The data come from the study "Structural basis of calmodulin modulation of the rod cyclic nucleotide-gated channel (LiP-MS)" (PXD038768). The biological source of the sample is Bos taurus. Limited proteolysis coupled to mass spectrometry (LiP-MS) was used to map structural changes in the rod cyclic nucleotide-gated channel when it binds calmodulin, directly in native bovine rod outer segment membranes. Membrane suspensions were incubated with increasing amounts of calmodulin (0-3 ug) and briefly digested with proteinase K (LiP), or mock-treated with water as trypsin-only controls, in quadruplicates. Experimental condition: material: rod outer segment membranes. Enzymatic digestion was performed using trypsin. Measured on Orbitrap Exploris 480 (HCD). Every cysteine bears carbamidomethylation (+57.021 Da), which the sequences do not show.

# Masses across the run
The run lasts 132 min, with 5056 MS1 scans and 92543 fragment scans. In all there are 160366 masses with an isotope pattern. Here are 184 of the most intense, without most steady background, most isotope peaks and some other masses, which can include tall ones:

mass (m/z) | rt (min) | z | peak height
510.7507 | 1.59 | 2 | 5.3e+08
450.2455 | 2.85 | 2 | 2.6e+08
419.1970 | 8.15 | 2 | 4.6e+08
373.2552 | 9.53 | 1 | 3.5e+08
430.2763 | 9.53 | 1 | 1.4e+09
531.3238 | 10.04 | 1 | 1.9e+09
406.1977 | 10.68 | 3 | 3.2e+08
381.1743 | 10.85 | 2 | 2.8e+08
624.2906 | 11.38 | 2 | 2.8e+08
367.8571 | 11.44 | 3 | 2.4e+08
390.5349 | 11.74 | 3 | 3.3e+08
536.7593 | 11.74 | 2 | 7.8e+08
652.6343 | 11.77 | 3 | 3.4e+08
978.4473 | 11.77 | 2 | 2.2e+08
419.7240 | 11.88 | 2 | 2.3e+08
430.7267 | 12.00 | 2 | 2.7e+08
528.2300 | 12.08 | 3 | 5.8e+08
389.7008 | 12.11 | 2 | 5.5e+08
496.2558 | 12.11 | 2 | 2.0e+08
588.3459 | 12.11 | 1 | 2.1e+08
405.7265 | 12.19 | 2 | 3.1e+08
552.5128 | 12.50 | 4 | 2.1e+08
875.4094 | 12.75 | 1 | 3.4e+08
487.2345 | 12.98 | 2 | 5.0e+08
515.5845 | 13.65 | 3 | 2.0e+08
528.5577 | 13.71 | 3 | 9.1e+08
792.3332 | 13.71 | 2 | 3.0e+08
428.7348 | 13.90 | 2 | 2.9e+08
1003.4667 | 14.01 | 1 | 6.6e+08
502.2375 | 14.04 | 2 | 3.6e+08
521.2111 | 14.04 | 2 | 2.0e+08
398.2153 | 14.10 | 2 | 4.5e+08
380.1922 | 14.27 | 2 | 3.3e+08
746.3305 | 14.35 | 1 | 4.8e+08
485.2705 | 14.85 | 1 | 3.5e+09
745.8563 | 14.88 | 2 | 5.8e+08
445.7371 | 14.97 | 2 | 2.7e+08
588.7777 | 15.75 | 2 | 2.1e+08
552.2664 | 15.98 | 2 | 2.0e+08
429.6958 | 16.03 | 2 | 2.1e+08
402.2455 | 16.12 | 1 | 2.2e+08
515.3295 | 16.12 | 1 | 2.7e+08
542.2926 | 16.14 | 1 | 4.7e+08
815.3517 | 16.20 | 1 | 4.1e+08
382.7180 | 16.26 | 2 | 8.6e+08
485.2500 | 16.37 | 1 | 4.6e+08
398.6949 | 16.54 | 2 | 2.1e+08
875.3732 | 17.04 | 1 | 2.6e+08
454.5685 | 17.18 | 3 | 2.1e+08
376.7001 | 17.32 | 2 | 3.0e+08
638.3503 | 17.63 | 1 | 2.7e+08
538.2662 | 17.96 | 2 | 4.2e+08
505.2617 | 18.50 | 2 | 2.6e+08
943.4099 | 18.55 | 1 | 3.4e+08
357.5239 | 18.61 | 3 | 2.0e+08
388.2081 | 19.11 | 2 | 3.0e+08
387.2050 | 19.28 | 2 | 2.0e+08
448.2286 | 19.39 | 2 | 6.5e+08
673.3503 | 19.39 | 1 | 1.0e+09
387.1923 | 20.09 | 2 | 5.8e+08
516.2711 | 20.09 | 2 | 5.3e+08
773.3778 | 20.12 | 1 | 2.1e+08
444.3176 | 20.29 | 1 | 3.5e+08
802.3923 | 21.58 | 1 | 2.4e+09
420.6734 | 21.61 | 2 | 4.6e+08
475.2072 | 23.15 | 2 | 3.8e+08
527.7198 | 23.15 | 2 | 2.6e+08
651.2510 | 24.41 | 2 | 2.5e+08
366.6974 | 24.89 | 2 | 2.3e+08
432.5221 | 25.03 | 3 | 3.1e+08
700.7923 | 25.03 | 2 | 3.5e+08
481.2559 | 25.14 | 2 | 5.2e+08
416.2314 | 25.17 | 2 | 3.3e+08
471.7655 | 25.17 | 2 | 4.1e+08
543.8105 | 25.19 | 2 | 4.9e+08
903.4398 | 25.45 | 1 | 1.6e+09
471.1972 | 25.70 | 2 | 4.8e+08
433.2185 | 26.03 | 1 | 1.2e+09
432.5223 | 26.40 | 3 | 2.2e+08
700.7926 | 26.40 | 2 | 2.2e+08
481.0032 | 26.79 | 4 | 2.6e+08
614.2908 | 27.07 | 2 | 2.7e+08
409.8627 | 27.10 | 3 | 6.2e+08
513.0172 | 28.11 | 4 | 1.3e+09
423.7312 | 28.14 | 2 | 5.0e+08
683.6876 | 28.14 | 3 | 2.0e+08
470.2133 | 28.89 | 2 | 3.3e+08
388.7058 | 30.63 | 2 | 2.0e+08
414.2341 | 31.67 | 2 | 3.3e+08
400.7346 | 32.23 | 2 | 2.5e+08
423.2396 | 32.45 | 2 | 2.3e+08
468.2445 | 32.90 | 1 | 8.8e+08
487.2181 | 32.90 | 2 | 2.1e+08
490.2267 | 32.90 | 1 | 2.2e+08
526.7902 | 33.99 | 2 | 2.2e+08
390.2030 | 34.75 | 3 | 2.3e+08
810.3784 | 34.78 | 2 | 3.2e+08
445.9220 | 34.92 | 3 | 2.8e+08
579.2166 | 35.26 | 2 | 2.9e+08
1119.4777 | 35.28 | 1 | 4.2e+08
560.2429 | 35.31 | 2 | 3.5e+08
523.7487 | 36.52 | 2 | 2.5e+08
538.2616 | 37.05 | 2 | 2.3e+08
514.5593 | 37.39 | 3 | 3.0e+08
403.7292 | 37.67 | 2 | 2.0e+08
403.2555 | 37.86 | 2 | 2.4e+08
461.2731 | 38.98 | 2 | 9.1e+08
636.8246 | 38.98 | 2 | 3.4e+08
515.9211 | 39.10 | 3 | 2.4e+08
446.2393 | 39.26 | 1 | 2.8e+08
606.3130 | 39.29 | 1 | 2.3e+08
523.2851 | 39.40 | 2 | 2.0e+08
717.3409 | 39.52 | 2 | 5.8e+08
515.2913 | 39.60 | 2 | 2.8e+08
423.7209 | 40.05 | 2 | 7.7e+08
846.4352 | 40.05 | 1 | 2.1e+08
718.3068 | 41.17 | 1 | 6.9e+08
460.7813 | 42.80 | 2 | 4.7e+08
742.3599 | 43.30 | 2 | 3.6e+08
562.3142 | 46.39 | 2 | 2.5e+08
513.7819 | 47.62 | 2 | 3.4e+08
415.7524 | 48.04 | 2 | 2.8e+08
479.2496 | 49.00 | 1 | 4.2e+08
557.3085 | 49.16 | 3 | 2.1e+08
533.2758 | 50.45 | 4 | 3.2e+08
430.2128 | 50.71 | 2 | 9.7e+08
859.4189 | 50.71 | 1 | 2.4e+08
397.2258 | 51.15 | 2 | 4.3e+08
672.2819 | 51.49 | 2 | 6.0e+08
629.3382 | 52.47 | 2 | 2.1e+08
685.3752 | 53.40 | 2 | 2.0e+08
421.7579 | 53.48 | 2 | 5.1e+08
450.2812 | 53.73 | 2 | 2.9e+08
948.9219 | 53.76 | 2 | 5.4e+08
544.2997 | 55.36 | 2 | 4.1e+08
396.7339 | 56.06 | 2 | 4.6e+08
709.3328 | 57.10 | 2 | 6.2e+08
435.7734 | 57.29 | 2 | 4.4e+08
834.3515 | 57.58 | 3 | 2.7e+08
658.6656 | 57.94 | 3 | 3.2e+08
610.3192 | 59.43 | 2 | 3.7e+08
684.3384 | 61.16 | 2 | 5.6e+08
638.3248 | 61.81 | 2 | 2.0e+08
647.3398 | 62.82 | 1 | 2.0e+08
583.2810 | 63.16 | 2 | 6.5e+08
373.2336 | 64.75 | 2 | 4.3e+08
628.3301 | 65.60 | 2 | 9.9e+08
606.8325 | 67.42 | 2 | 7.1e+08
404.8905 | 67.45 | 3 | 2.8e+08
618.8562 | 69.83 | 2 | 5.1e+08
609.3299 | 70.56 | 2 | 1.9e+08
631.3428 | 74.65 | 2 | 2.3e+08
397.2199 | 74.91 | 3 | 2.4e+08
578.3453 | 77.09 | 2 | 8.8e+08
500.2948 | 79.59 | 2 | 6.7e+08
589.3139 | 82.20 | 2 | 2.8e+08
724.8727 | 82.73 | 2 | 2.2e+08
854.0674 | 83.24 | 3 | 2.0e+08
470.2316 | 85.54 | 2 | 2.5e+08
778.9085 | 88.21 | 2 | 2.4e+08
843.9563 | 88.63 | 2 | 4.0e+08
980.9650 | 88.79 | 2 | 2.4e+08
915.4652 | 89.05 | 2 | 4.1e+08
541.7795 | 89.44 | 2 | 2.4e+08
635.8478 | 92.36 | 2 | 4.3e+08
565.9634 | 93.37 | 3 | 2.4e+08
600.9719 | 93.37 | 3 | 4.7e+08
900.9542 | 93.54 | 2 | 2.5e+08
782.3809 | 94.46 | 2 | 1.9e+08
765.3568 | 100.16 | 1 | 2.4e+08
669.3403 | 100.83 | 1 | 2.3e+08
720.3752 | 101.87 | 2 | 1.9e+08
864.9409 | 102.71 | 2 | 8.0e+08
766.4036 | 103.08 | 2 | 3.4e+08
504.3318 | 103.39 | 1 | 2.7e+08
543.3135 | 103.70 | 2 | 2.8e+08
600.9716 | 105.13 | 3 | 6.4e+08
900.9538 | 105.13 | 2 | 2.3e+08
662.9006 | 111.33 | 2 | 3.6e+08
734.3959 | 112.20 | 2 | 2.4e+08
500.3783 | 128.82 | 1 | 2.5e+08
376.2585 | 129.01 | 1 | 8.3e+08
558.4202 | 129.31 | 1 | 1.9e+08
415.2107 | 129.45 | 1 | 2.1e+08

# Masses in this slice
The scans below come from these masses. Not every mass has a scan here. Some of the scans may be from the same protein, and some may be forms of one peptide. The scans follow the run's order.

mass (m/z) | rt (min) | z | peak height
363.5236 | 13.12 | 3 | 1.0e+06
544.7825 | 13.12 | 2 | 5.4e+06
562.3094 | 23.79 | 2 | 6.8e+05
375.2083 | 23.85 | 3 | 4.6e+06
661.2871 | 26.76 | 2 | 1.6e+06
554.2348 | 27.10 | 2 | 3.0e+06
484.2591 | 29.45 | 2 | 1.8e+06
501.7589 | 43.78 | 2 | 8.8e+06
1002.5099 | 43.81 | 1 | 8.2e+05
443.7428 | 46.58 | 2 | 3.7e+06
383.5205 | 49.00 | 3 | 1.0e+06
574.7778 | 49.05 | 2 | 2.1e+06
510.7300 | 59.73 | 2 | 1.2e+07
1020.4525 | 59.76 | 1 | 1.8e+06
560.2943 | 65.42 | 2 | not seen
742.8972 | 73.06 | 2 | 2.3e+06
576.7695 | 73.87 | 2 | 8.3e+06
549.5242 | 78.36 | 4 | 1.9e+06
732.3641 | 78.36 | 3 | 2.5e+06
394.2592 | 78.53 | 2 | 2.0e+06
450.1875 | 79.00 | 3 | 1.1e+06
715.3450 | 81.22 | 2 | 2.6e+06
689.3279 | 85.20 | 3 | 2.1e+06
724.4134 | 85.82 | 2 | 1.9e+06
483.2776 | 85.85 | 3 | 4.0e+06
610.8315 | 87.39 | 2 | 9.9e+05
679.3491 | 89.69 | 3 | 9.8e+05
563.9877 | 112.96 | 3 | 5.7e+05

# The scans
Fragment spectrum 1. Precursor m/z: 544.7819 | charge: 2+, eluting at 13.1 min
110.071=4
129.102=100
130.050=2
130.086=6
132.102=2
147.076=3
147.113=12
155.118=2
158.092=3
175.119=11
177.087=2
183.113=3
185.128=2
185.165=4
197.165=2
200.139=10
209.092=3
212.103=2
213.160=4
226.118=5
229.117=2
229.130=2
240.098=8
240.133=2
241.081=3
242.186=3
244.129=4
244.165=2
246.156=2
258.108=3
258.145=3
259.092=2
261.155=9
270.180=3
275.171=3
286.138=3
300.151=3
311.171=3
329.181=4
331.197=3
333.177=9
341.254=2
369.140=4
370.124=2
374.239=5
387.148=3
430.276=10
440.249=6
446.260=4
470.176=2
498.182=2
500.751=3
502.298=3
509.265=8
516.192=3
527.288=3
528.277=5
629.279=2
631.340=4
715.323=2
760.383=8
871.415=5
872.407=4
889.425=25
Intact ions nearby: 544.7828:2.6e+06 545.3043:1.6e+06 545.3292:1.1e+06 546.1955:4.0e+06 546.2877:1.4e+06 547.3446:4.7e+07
Candidate sequences:
1) AKEEEQLNK [very high]
From: Very-long-chain (3R)-3-hydroxyacyl-CoA dehydratase 3 (HACD3, A7YY55)
Assignments: y1-H2O (129.102), y1-NH3 (130.086), y1 (147.113), b2-NH3 (183.113), b2 (200.139), y2-NH3 (244.129), y2 (261.155), b3-H2O (311.171), b3 (329.181), int EEQ-H2O (369.140), y3 (374.239), int EEQ (387.148), y8-NH3(2+) (500.751), y4 (502.298), y8(2+) (509.265), int EEEQ (516.192), y5 (631.340), b6 (715.323), y6 (760.383), y7-H2O (871.415), y7 (889.425)

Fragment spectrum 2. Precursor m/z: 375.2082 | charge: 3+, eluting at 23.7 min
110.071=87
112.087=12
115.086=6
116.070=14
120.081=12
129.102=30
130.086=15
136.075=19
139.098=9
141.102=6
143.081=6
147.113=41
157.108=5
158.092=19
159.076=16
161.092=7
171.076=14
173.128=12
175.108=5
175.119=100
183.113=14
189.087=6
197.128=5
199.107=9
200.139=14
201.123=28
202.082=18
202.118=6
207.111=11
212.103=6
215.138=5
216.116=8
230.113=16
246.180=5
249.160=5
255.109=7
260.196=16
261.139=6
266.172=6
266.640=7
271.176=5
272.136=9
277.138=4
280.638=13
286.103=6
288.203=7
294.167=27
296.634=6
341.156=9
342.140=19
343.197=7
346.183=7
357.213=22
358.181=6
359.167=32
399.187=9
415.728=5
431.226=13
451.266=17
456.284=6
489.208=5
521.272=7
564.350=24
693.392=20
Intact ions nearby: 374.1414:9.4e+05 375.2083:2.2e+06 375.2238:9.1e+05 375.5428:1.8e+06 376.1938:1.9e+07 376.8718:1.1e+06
Candidate sequences:
1) RHHELYLR [very high]
From: Very-long-chain (3R)-3-hydroxyacyl-CoA dehydratase 3 (HACD3, A7YY55)
Assignments: H immonium (110.071), R-NH3 immonium (112.087), Y immonium (136.075), y1-H2O (157.108), y1-NH3 (158.092), y1 (175.119), b3-H2O(2+) (207.111), b3(2+) (216.116), a2 (266.172), y2-NH3 (271.176), b2-NH3 (277.138), b4(2+) (280.638), y2 (288.203), b2 (294.167), y6(2+) (415.728), b3 (431.226), y3 (451.266), y4 (564.350), y5 (693.392)

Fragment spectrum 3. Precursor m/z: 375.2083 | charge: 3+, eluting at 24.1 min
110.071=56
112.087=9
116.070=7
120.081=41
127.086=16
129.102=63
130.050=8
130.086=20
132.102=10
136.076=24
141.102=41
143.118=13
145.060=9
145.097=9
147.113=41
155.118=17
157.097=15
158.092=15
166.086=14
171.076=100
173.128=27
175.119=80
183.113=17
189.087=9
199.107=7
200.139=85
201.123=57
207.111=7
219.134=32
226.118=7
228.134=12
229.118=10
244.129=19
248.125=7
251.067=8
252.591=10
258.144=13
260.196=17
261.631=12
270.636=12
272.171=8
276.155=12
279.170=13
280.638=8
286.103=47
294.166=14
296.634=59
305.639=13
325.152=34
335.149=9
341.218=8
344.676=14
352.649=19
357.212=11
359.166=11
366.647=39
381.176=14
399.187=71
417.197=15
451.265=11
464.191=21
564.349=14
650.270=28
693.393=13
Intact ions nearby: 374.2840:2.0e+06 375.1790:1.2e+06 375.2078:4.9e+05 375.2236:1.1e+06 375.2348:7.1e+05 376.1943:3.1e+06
The same precursor as scan 2 and at about the same time. Recurring here: that scan's b2, b4(2+), y1, y3, y4 and y5.
Candidate sequences:
1) RHHELYLR [moderate]
From: Very-long-chain (3R)-3-hydroxyacyl-CoA dehydratase 3 (HACD3, A7YY55), if the peptide is right
Assignments: H immonium (110.071), R-NH3 immonium (112.087), Y immonium (136.076), y1-NH3 (158.092), y1 (175.119), b3-H2O(2+) (207.111), b2-H2O (276.155), b4(2+) (280.638), b2 (294.166), y3 (451.265), y4 (564.349), y5 (693.393)

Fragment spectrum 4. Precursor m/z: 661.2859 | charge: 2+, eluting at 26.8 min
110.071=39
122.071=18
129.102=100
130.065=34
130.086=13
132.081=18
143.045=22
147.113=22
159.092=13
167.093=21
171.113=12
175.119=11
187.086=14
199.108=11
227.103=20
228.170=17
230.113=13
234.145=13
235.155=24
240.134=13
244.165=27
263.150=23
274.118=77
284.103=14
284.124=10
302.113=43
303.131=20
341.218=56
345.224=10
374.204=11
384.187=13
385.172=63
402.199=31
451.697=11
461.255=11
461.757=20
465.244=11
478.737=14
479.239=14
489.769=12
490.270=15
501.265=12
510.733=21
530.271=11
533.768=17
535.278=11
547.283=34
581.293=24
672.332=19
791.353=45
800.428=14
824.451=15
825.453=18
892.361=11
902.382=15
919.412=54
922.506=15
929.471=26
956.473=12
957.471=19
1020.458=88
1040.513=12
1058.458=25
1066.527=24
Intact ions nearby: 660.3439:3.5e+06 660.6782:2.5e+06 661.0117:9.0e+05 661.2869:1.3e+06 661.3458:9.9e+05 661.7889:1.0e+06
Candidate sequences:
1) DWTQEDERDK [very high]
From: Succinate--CoA ligase [ADP-forming] subunit beta, mitochondrial (SUCLA2, Q148D5)
Assignments: y1-H2O (129.102), y1-NH3 (130.086), y1 (147.113), W immonium (159.092), a2 (274.118), b2-H2O (284.103), b2 (302.113), y7-NH3(2+) (451.697), y8(2+) (510.733), y4 (547.283), y6 (791.353), y7-NH3 (902.382), y7 (919.412), y8 (1020.458)

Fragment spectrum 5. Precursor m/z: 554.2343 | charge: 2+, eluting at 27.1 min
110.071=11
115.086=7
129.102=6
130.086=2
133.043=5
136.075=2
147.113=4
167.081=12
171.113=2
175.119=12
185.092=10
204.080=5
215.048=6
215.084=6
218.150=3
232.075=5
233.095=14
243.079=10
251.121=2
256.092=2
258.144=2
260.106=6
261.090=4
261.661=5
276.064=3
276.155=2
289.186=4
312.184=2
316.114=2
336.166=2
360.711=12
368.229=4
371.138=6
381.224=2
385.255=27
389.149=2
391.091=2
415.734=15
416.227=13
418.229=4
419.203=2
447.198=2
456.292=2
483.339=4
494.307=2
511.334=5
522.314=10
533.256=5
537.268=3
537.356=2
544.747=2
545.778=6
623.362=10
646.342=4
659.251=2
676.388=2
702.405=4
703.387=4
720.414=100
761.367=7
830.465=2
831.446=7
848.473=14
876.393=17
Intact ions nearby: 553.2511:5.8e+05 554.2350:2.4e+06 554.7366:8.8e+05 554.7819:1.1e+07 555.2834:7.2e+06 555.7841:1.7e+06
Candidate sequences:
1) ACDDLDEAAK [high]
From: Succinate--CoA ligase [ADP-forming] subunit beta, mitochondrial (SUCLA2, Q148D5)
Assignments: y1-H2O (129.102), y1-NH3 (130.086), C(cam) immonium (133.043), y1 (147.113), a2 (204.080), y2 (218.150), b2 (232.075), y3 (289.186), y4 (418.229), y5 (533.256), y6 (646.342), y7 (761.367), y8 (876.393)

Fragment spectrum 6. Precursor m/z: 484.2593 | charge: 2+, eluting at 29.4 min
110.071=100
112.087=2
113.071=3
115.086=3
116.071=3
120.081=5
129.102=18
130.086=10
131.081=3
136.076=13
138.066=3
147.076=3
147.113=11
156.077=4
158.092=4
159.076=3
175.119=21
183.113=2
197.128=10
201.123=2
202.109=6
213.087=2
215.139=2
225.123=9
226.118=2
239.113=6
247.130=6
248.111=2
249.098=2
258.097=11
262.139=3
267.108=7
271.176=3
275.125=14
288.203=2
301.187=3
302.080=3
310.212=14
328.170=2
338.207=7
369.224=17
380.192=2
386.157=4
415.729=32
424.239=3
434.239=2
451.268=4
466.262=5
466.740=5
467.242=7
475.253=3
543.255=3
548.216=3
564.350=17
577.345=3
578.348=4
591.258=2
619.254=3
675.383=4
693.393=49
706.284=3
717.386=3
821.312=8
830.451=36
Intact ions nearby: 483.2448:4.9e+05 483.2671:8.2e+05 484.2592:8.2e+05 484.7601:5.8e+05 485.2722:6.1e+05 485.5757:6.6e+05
Relative to scan 2, the neutral mass is about 156.10 Da lighter. Recurring here: that scan's y1, y2, y3, y4, y5 and y6(2+). Moved by the same mass: that scan's b3 to 275.125 (b2 here).
Candidate sequences:
1) HHELYLR [very high]
From: Very-long-chain (3R)-3-hydroxyacyl-CoA dehydratase 3 (HACD3, A7YY55)
Assignments: H immonium (110.071), R-NH3 immonium (112.087), Y immonium (136.076), y1-NH3 (158.092), y1 (175.119), int HE-CO (239.113), a2 (247.130), int HE-H2O (249.098), int HE (267.108), y2-NH3 (271.176), b2 (275.125), y2 (288.203), int HEL (380.192), b3-H2O (386.157), y6(2+) (415.729), y3-NH3 (434.239), y3 (451.268), parent-H2O(2+) (475.253), int HELY (543.255), y4 (564.350), y5-H2O (675.383), y5 (693.393), y6 (830.451)

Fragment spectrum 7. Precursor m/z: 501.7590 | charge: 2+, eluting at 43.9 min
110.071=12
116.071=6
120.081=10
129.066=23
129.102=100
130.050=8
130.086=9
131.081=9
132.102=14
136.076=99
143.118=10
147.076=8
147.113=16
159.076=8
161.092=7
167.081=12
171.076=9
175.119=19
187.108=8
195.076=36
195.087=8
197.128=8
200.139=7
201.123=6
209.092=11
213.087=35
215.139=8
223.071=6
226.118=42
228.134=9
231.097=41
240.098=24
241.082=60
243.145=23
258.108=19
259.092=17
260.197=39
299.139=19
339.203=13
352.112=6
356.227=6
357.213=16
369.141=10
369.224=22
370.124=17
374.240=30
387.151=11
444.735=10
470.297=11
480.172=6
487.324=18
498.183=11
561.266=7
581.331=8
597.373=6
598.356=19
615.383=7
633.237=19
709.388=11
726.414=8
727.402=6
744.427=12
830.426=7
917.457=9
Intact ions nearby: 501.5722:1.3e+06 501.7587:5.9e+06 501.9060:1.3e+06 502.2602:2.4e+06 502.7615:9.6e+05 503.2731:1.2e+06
Candidate sequences:
1) EEEQLNKL [very high]
From: Very-long-chain (3R)-3-hydroxyacyl-CoA dehydratase 3 (HACD3, A7YY55)
Assignments: y1 (132.102), a2 (231.097), b2-H2O (241.082), b2 (259.092), y2 (260.197), y3-H2O (356.227), y3-NH3 (357.213), int EEQ-H2O (369.141), b3-H2O (370.124), y3 (374.240), int EEQ (387.151), y4-NH3 (470.297), y4 (487.324), b4-H2O (498.183), y5-NH3 (598.356), y5 (615.383), y6-H2O (726.414), y6-NH3 (727.402), y6 (744.427)

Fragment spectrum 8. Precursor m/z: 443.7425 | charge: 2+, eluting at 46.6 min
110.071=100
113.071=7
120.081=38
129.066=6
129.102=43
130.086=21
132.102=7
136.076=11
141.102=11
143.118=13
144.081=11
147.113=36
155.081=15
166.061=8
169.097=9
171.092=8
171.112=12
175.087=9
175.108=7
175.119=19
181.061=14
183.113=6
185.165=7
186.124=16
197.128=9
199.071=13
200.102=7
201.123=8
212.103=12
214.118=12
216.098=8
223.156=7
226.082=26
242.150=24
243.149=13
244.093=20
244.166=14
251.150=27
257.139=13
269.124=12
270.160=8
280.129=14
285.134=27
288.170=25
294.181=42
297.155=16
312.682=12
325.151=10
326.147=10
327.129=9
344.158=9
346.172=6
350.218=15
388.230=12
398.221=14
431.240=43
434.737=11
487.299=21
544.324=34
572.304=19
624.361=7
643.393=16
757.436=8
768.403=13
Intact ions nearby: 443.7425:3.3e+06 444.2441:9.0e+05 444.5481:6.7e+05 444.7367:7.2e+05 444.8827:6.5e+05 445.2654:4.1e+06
Candidate sequences:
1) ENVLHFK [very high]
From: Very-long-chain (3R)-3-hydroxyacyl-CoA dehydratase 3 (HACD3, A7YY55)
Assignments: H immonium (110.071), F immonium (120.081), y1-H2O (129.102), y1-NH3 (130.086), y1 (147.113), int NV-CO (186.124), int NV (214.118), a2 (216.098), int LH-CO (223.156), b2-H2O (226.082), b2 (244.093), int LH (251.150), int HF-CO (257.139), int HF (285.134), y2 (294.181), b5(2+) (297.155), b3-H2O (325.151), int VLH (350.218), int LHF (398.221), y3 (431.240), parent-H2O(2+) (434.737), y4 (544.324), y5 (643.393), y6 (757.436)

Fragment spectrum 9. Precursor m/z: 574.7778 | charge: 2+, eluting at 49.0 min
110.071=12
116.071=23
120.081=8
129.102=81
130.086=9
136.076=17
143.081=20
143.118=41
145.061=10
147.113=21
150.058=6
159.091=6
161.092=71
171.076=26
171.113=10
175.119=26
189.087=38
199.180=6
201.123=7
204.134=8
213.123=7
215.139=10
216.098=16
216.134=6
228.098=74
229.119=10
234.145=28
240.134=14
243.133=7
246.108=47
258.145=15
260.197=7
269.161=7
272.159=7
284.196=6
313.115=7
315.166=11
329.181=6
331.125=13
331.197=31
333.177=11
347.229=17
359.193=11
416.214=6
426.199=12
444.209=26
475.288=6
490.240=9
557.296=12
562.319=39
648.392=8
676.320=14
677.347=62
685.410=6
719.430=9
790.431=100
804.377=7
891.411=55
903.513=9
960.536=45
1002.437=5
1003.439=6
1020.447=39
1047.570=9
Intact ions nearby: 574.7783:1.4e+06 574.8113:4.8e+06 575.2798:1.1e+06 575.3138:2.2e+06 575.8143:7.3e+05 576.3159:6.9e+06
Candidate sequences:
1) KESQWWER [very high]
From: Very-long-chain (3R)-3-hydroxyacyl-CoA dehydratase 3 (HACD3, A7YY55)
Assignments: W immonium (159.091), y1 (175.119), b2-H2O (240.134), b2 (258.145), y3 (490.240), y4 (676.320), y5 (804.377), y6 (891.411), y7-H2O (1002.437), y7-H2O 13C (1003.439), y7 (1020.447)

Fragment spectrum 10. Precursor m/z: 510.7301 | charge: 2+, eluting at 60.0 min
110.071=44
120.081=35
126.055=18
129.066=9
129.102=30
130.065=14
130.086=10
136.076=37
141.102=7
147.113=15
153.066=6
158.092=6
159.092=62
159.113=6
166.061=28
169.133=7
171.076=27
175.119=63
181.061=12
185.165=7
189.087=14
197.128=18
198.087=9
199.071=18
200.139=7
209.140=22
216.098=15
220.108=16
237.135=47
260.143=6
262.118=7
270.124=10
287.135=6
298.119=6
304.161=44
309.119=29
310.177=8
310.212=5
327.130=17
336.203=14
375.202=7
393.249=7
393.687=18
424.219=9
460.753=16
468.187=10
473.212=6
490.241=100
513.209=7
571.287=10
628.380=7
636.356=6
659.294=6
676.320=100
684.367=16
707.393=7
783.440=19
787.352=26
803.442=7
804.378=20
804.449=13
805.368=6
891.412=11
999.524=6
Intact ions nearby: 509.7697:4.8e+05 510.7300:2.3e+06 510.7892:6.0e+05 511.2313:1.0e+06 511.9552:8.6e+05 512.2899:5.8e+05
Relative to scan 9, this peptide measures about 128.10 Da lighter. Recurring here: scan 9's y1, y3, y4, y5 and y6.
Candidate sequences:
1) ESQWWER [very high]
From: Very-long-chain (3R)-3-hydroxyacyl-CoA dehydratase 3 (HACD3, A7YY55)
Assignments: y1-NH3 (158.092), W immonium (159.092), y1 (175.119), a2 (189.087), int SQ-H2O (198.087), b2-H2O (199.071), int SQ (216.098), y2-NH3 (287.135), y2 (304.161), b3-H2O (327.130), y5-H2O(2+) (393.687), y3-NH3 (473.212), y3 (490.241), b4-H2O (513.209), y4-NH3 (659.294), y4 (676.320), y5-NH3 (787.352), y5 (804.378), y6 (891.412)
Looks chimeric with: VHVIFNYK (2+, m/z 510.29): y1 (147.113), b2 (237.135), y2 (310.177), b3 (336.203), y3 (424.219), y4 (571.287), y5 (684.367), y6 (783.440)

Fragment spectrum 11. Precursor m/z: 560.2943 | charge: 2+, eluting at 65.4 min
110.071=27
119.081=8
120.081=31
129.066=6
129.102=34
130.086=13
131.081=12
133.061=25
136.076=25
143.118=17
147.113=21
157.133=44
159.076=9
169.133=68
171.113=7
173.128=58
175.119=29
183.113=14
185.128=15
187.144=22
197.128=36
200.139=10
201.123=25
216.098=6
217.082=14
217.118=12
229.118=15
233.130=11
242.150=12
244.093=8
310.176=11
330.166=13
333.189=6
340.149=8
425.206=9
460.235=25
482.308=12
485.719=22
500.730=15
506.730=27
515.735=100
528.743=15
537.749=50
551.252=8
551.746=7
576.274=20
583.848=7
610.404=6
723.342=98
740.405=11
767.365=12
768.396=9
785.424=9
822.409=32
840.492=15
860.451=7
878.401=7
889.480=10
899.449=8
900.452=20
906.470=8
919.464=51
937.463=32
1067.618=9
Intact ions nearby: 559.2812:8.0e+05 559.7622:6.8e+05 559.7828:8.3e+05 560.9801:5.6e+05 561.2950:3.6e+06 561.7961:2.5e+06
Candidate sequences:
1) SIPVFNETGR [very high]
From: Very-long-chain (3R)-3-hydroxyacyl-CoA dehydratase 3 (HACD3, A7YY55)
Assignments: F immonium (120.081), a2 (173.128), y1 (175.119), b2-H2O (183.113), b2 (201.123), y3 (333.189), y8(2+) (460.235), y5 (576.274), y6 (723.342), y7 (822.409), y8 (919.464)

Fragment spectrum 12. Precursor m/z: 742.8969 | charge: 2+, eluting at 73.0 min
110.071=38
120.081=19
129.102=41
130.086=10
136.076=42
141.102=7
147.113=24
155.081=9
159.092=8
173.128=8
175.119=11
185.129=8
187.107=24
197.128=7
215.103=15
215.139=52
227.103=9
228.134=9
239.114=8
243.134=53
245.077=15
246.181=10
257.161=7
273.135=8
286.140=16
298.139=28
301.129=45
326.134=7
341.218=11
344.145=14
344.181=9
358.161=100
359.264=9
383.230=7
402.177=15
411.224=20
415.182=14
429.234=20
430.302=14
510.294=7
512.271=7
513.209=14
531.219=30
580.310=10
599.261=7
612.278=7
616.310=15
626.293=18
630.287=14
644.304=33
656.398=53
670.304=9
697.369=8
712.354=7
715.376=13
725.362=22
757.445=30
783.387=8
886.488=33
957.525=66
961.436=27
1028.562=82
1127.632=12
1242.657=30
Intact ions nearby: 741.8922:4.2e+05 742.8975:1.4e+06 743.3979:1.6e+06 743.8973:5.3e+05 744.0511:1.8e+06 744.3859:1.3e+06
Candidate sequences:
1) IEDVAAETPEAIVK [very high]
From: Succinate--CoA ligase [ADP-forming] subunit beta, mitochondrial (SUCLA2, Q148D5)
Assignments: y1-H2O (129.102), y1-NH3 (130.086), y1 (147.113), int AI (185.129), int DV-CO (187.107), int DV (215.103), a2 (215.139), int PE (227.103), b2 (243.134), int ED (245.077), y2 (246.181), int DVA (286.140), int PEA (298.139), int EDV-H2O (326.134), int EDV (344.145), b3 (358.161), y3 (359.264), int PEAI (411.224), int EDVA (415.182), y4 (430.302), int PEAIV (510.294), y6 (656.398), y7 (757.445), y8 (886.488), y9 (957.525), y10 (1028.562), y11 (1127.632), y12 (1242.657)

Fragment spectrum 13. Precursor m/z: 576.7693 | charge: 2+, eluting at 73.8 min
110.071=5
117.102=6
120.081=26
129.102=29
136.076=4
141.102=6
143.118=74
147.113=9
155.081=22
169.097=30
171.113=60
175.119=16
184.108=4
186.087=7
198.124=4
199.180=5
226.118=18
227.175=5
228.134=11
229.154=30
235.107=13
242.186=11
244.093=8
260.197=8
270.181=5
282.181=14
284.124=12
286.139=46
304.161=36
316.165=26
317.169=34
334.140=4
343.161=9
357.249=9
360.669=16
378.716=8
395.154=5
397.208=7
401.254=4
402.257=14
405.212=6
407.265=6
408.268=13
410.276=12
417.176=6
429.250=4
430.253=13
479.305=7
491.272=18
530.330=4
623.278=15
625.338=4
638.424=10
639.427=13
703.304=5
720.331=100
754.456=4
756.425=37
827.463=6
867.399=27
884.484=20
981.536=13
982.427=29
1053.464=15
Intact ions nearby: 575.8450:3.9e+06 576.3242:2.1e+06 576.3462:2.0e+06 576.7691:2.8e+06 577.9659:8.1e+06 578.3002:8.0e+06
Candidate sequences:
1) VADFPGFDER [very high]
From: Annexin A5 (ANXA5, P81287)
Assignments: F immonium (120.081), a2 (143.118), int PG (155.081), b2 (171.113), y1 (175.119), b3 (286.139), y2 (304.161), int ADF (334.140), y6(2+) (360.669), int DFPG (417.176), y5 (623.278), y6-NH3 (703.304), y6 (720.331), y7 (867.399), y8 (982.427), y9 (1053.464)

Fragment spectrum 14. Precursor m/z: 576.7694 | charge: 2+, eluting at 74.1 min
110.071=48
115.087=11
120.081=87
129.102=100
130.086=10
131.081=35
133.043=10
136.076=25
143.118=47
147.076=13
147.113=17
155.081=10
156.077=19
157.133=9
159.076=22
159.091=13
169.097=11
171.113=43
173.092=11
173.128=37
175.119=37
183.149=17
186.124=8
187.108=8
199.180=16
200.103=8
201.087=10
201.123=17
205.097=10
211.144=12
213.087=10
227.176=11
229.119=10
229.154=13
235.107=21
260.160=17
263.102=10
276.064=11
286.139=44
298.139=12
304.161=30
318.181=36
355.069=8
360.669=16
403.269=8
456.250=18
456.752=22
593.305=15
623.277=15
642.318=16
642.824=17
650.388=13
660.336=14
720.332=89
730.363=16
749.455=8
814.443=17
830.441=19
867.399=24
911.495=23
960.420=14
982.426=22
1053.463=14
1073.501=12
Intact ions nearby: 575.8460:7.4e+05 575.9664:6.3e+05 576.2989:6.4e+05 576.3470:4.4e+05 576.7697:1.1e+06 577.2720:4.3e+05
The same precursor as scan 13 and at about the same time. Shared peaks include scan 13's y1, y2, y5, y6, y6(2+), y7, y8 and y9.
Candidate sequences:
1) VADFPGFDER [very high]
From: Annexin A5 (ANXA5, P81287)
Assignments: F immonium (120.081), a2 (143.118), b2 (171.113), y1 (175.119), b3 (286.139), y2 (304.161), y6(2+) (360.669), y5 (623.277), y6 (720.332), y7 (867.399), y8 (982.426), y9 (1053.463)

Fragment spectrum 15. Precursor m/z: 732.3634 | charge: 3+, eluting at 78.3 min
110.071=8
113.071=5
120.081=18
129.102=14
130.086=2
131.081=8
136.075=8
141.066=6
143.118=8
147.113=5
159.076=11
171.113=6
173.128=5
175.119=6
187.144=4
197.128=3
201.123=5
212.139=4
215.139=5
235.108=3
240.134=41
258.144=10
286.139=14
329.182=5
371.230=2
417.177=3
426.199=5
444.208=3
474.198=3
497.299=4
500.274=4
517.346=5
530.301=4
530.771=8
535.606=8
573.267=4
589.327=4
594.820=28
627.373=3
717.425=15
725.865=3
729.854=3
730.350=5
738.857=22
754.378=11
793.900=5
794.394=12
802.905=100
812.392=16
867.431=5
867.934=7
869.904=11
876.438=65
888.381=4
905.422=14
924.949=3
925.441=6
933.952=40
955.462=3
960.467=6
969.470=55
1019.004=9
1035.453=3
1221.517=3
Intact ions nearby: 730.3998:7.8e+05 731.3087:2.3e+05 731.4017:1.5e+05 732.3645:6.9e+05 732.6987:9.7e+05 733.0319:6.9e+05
Candidate sequences:
1) GTVADFPGFDERADAETLRK [very high]
From: Annexin A5 (ANXA5, P81287)
Assignments: F immonium (120.081), y1-H2O (129.102), y1-NH3 (130.086), a2 (131.081), b2-H2O (141.066), int VA-CO (143.118), y1 (147.113), b2 (159.076), int VA (171.113), int TV-CO (173.128), int TL-CO (187.144), int TL-H2O (197.128), int TV (201.123), int TL (215.139), b3-H2O (240.134), b3 (258.144), int VAD (286.139), b4 (329.182), int DFPG (417.177), b5-H2O (426.199), b5 (444.208), y4 (517.346), y9(2+) (530.301), b6-H2O (573.267), y10(2+) (594.820), y6 (717.425), y12(2+) (725.865), y13(2+) (754.378), y14-H2O(2+) (793.900), y14-NH3(2+) (794.394), y14(2+) (802.905), y15-H2O(2+) (867.431), y15-H2O(2+) 13C (867.934), y15(2+) (876.438), y16-H2O(2+) (924.949), y16-NH3(2+) (925.441), y16(2+) (933.952), y17-H2O(2+) (960.467), y17(2+) (969.470), y18(2+) (1019.004)

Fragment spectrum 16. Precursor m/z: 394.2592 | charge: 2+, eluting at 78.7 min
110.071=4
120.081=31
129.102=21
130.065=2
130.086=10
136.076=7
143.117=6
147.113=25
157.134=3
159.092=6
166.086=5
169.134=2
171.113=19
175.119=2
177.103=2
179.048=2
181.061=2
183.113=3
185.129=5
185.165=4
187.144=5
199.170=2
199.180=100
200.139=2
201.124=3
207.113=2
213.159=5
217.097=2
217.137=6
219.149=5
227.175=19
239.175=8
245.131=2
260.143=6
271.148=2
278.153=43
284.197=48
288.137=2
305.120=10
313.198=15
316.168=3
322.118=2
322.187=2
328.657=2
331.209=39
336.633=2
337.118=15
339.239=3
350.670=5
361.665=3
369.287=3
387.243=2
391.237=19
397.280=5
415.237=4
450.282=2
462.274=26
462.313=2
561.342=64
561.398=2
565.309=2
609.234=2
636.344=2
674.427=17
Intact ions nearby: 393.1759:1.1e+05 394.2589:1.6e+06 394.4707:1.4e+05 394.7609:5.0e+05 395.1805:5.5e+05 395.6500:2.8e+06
Candidate sequences:
1) LIVALMK [very high]
From: Annexin A5 (ANXA5, P81287)
Assignments: y1-H2O (129.102), y1-NH3 (130.086), int VA-CO (143.117), y1 (147.113), int AL-CO (157.134), int VA (171.113), int AL (185.129), int IV-CO (185.165), a2 (199.180), int IV (213.159), int LM-CO (217.137), b2 (227.175), int LM (245.131), y2-H2O (260.143), y2 (278.153), int IVA (284.197), int ALM (316.168), a4 (369.287), y3 (391.237), b4 (397.280), int VALM (415.237), y4 (462.274), y5 (561.342), y6 (674.427)

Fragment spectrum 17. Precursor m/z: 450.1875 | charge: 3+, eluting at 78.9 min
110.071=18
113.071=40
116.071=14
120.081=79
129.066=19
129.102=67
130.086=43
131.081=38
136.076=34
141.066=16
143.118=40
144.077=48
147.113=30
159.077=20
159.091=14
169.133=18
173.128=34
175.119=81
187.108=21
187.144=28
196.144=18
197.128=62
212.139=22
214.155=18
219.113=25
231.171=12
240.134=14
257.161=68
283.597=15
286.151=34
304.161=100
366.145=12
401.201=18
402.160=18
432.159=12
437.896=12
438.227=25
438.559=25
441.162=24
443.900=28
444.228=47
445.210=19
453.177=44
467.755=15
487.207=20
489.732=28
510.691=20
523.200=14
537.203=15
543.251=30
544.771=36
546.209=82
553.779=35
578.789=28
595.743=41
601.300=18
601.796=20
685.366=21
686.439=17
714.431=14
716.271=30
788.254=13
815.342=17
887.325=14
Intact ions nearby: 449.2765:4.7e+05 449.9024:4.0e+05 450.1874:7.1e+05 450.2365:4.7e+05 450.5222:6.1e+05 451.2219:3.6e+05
Against scan 15, this peptide measures about 846.53 Da lighter. The peaks in common include scan 15's b2. Shifted by that mass, divided by the ion's charge: scan 15's y15(2+) to 453.177 (y7(2+) here), y16(2+) to 510.691 (y8(2+) here), y17(2+) to 546.209 (y9(2+) here), y18(2+) to 595.743 (y10(2+) here).
Candidate sequences:
1) GTVADFPGFDER and a calcium ion in place of two protons (+37.947 Da), position not fixed by the fragments [high]
From: Annexin A5 (ANXA5, P81287)
Assignments: F immonium (120.081), a2 (131.081), b2-H2O (141.066), b2 (159.077), y1 (175.119), b3-H2O (240.134), y2-H2O (286.151), y2 (304.161), y7(2+) (453.177), y8(2+) (510.691), y9-H2O(2+) (537.203), y9(2+) (546.209), y10(2+) (595.743)

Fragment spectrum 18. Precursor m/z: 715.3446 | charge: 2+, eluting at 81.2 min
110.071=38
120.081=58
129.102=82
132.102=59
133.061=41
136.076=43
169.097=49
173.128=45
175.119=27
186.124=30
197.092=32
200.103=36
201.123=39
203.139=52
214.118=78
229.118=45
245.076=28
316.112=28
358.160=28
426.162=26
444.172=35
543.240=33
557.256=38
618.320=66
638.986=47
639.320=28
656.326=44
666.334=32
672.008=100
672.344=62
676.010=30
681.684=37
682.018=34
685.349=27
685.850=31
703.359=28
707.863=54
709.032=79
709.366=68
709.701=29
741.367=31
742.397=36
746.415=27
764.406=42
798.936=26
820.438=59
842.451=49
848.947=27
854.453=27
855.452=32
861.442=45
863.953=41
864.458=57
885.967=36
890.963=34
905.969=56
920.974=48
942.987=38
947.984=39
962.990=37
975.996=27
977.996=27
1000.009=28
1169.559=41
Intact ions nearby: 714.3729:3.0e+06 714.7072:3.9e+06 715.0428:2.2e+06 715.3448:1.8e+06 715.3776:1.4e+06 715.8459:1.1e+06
Candidate sequences:
1) IDEAQVEQDAQAL [high]
From: Annexin A5 (ANXA5, P81287)
Assignments: y1 (132.102), a2 (201.123), y2 (203.139), b2 (229.118), b3 (358.160), b5 (557.256), b6 (656.326)

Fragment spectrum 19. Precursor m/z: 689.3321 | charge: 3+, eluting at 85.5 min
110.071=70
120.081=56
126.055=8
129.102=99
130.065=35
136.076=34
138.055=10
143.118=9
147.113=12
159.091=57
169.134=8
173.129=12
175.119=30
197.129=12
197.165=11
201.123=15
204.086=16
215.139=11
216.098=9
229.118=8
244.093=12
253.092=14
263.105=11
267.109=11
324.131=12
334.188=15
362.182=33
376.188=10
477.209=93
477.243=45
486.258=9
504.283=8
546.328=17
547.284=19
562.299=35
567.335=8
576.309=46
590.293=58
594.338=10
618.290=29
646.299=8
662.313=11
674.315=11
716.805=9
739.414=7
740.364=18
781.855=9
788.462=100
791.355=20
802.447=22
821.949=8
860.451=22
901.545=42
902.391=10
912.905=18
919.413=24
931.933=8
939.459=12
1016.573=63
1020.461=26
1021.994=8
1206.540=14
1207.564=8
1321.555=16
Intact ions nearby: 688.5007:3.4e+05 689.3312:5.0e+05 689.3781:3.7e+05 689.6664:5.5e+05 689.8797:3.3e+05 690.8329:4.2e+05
Against scan 4, this peptide measures about 744.42 Da heavier. The peaks in common include that scan's y1, y4, y6, y7 and y8.
Candidate sequences:
1) KIFDLQDWTQEDERDK [very high]
From: Succinate--CoA ligase [ADP-forming] subunit beta, mitochondrial (SUCLA2, Q148D5)
Assignments: F immonium (120.081), y1-H2O (129.102), y1 (147.113), W immonium (159.091), int IFD (376.188), b4 (504.283), y4 (547.284), y5 (662.313), y11-NH3(2+) (716.805), y12(2+) (781.855), y6 (791.355), b7 (860.451), y7-NH3 (902.391), y14(2+) (912.905), y7 (919.413), y8 (1020.461), y9 (1206.540), y10 (1321.555)

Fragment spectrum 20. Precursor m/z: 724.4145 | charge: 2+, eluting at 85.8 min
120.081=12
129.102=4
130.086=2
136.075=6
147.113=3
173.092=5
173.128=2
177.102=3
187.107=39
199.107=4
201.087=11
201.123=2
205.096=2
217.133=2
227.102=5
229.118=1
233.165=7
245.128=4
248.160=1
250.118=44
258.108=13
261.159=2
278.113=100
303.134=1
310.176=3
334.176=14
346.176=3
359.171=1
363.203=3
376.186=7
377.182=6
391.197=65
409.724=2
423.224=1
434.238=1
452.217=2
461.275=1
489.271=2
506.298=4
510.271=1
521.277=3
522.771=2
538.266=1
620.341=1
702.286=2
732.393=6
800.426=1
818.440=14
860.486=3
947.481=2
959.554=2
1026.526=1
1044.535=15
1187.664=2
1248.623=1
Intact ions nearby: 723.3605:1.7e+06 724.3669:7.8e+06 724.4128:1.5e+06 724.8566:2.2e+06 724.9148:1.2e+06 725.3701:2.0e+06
Candidate sequences:
1) FLDLVKPEPVYK [high]
From: Very-long-chain (3R)-3-hydroxyacyl-CoA dehydratase 3 (HACD3, A7YY55)
Assignments: F immonium (120.081), y1-H2O (129.102), y1-NH3 (130.086), Y immonium (136.075), y1 (147.113), a2 (233.165), b2 (261.159), y2 (310.176), b3 (376.186), a4 (461.275), b4 (489.271), y4 (506.298), y6 (732.393), y7 (860.486), y8 (959.554), y10 (1187.664)

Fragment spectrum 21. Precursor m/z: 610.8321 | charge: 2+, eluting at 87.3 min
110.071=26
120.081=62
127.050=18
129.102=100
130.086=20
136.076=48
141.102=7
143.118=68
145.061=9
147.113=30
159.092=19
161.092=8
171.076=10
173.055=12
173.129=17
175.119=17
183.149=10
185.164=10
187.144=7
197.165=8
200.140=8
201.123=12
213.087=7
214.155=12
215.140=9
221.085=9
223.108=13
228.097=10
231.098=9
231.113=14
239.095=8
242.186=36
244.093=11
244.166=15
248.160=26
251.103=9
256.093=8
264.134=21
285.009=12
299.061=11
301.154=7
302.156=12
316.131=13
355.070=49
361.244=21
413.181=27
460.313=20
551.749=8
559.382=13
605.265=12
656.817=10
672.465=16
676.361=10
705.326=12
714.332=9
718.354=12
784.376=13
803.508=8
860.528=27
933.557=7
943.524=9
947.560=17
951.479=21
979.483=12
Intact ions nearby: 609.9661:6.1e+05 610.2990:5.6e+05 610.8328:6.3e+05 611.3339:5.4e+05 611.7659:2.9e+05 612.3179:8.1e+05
Candidate sequences:
1) GDTSGMLVVLTK [very high]
From: Metal transporter (CNNM4, F1MK24)
Assignments: y1-H2O (129.102), y1-NH3 (130.086), a2 (145.061), y1 (147.113), b2 (173.055), y2 (248.160), b3-H2O (256.093), y3 (361.244), y4 (460.313), y5 (559.382), y6 (672.465), y7 (803.508), y8 (860.528), y9 (947.560)

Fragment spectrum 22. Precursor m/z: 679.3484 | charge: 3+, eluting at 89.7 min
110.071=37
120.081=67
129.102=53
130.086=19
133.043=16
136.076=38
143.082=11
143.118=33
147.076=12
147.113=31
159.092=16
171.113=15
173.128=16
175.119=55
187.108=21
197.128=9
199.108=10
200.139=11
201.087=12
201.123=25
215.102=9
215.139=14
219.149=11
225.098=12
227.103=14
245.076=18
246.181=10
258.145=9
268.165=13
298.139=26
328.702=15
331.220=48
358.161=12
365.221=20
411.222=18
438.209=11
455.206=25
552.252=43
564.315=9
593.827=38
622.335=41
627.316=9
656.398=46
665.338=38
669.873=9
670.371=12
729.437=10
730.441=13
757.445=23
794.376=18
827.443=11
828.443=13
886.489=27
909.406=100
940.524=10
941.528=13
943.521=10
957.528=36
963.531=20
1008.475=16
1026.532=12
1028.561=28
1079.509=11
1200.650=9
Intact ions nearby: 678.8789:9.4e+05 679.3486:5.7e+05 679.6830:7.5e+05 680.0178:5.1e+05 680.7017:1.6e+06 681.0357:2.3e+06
Relative to scan 12, this peptide measures about 551.24 Da heavier. Shared peaks include that scan's y1, y2, y6, y7, y8, y9 and y10. Moved by the same mass: scan 12's b2 to 794.376 (b8 here), b3 to 909.406 (b9 here).
Candidate sequences:
1) SHGGVNIEDVAAETPEAIVK [very high]
From: Succinate--CoA ligase [ADP-forming] subunit beta, mitochondrial (SUCLA2, Q148D5)
Assignments: H immonium (110.071), y1-H2O (129.102), y1-NH3 (130.086), y1 (147.113), b2 (225.098), y2 (246.181), int PEA (298.139), y6(2+) (328.702), int IED (358.161), int PEAI (411.222), b5 (438.209), b9(2+) (455.206), b6 (552.252), y11(2+) (564.315), y6 (656.398), b7 (665.338), y7 (757.445), b8 (794.376), y8 (886.489), b9 (909.406), y9 (957.528), b10 (1008.475), y10 (1028.561), b11 (1079.509)

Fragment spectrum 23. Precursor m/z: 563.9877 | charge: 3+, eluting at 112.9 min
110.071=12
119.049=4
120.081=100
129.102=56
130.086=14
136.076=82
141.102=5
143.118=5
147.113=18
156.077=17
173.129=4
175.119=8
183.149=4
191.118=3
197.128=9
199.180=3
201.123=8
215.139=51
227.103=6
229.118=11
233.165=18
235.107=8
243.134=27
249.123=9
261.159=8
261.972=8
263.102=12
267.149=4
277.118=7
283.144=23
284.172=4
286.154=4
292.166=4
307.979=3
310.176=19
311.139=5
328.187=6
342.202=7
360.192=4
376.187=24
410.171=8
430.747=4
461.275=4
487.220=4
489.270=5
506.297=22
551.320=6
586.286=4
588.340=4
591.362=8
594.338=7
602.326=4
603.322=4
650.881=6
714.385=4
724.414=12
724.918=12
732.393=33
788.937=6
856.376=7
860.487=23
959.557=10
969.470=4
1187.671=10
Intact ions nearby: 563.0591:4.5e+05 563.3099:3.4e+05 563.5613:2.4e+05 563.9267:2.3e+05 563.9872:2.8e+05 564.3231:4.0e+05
Against scan 20, this peptide measures about 242.13 Da heavier. Recurring here: scan 20's y1, y2, y4, y6, y7, y8 and y10.
Candidate sequences:
1) LEFLDLVKPEPVYK [very high]
From: Very-long-chain (3R)-3-hydroxyacyl-CoA dehydratase 3 (HACD3, A7YY55)
Assignments: F immonium (120.081), y1-H2O (129.102), y1-NH3 (130.086), Y immonium (136.076), y1 (147.113), int PV (197.128), int LD-CO (201.123), a2 (215.139), int PE (227.103), int LD (229.118), int FL-CO (233.165), b2 (243.134), int EF-CO (249.123), int FL (261.159), int EF (277.118), y2-H2O (292.166), y2 (310.176), int DLV (328.187), int LDL (342.202), int PVY (360.192), int FLD (376.187), y7(2+) (430.747), y4-NH3 (489.270), y4 (506.297), int PEPVY (586.286), y10(2+) (594.338), y11(2+) (650.881), y6-H2O (714.385), y12(2+) (724.414), y12(2+) 13C (724.918), y6 (732.393), y13(2+) (788.937), y7 (860.487), y8 (959.557), y10 (1187.671)

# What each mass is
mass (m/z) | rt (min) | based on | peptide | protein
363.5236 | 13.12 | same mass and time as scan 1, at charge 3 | AKEEEQLNK | HACD3
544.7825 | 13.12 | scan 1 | AKEEEQLNK | HACD3
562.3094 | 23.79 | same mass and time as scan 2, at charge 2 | RHHELYLR | HACD3
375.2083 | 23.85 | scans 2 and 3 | RHHELYLR | HACD3
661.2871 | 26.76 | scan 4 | DWTQEDERDK | SUCLA2
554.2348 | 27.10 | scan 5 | ACDDLDEAAK | SUCLA2
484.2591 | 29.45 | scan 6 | HHELYLR | HACD3
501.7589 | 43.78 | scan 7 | EEEQLNKL | HACD3
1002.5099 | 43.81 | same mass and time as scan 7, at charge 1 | EEEQLNKL | HACD3
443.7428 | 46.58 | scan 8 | ENVLHFK | HACD3
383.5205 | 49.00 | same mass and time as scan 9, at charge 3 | KESQWWER | HACD3
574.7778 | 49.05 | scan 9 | KESQWWER | HACD3
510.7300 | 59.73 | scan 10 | ESQWWER | HACD3
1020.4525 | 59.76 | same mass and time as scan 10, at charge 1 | ESQWWER | HACD3
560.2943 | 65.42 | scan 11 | SIPVFNETGR | HACD3
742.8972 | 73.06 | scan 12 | IEDVAAETPEAIVK | SUCLA2
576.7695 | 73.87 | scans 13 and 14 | VADFPGFDER | ANXA5
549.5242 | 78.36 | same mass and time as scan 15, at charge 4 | GTVADFPGFDERADAETLRK | ANXA5
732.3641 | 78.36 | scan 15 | GTVADFPGFDERADAETLRK | ANXA5
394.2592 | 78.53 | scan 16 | LIVALMK | ANXA5
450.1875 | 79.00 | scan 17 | GTVADFPGFDER with a calcium ion in place of two protons (+37.947 Da); the site is not settled | ANXA5
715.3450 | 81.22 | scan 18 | IDEAQVEQDAQAL | ANXA5
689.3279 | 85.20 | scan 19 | KIFDLQDWTQEDERDK | SUCLA2
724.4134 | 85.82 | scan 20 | FLDLVKPEPVYK | HACD3
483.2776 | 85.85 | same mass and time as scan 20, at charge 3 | FLDLVKPEPVYK | HACD3
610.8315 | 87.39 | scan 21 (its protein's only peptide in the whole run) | GDTSGMLVVLTK | CNNM4 (rests on one peptide)
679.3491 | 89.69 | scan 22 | SHGGVNIEDVAAETPEAIVK | SUCLA2
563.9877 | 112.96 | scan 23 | LEFLDLVKPEPVYK | HACD3

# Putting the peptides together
- Scans 1, 2, 6, 7, 8, 9, 10, 11, 20 and 23: 10 peptides of Very-long-chain (3R)-3-hydroxyacyl-CoA dehydratase 3 (HACD3, A7YY55). These scans cover residues 15-22, 37-43, 59-72, 85-92, 122-131 and 300-309 of its 362 residues. Scan 3 may belong here too.
- Scans 4, 5, 12, 19 and 22: 5 peptides of Succinate--CoA ligase [ADP-forming] subunit beta, mitochondrial (SUCLA2, Q148D5). These scans cover residues 186-205, 287-302 and 429-438 of its 463 residues.
- Scans 13, 14, 15, 16, 17 and 18: 5 peptides of Annexin A5 (ANXA5, P81287). These scans cover residues 7-26, 80-86 and 167-179 of its 321 residues.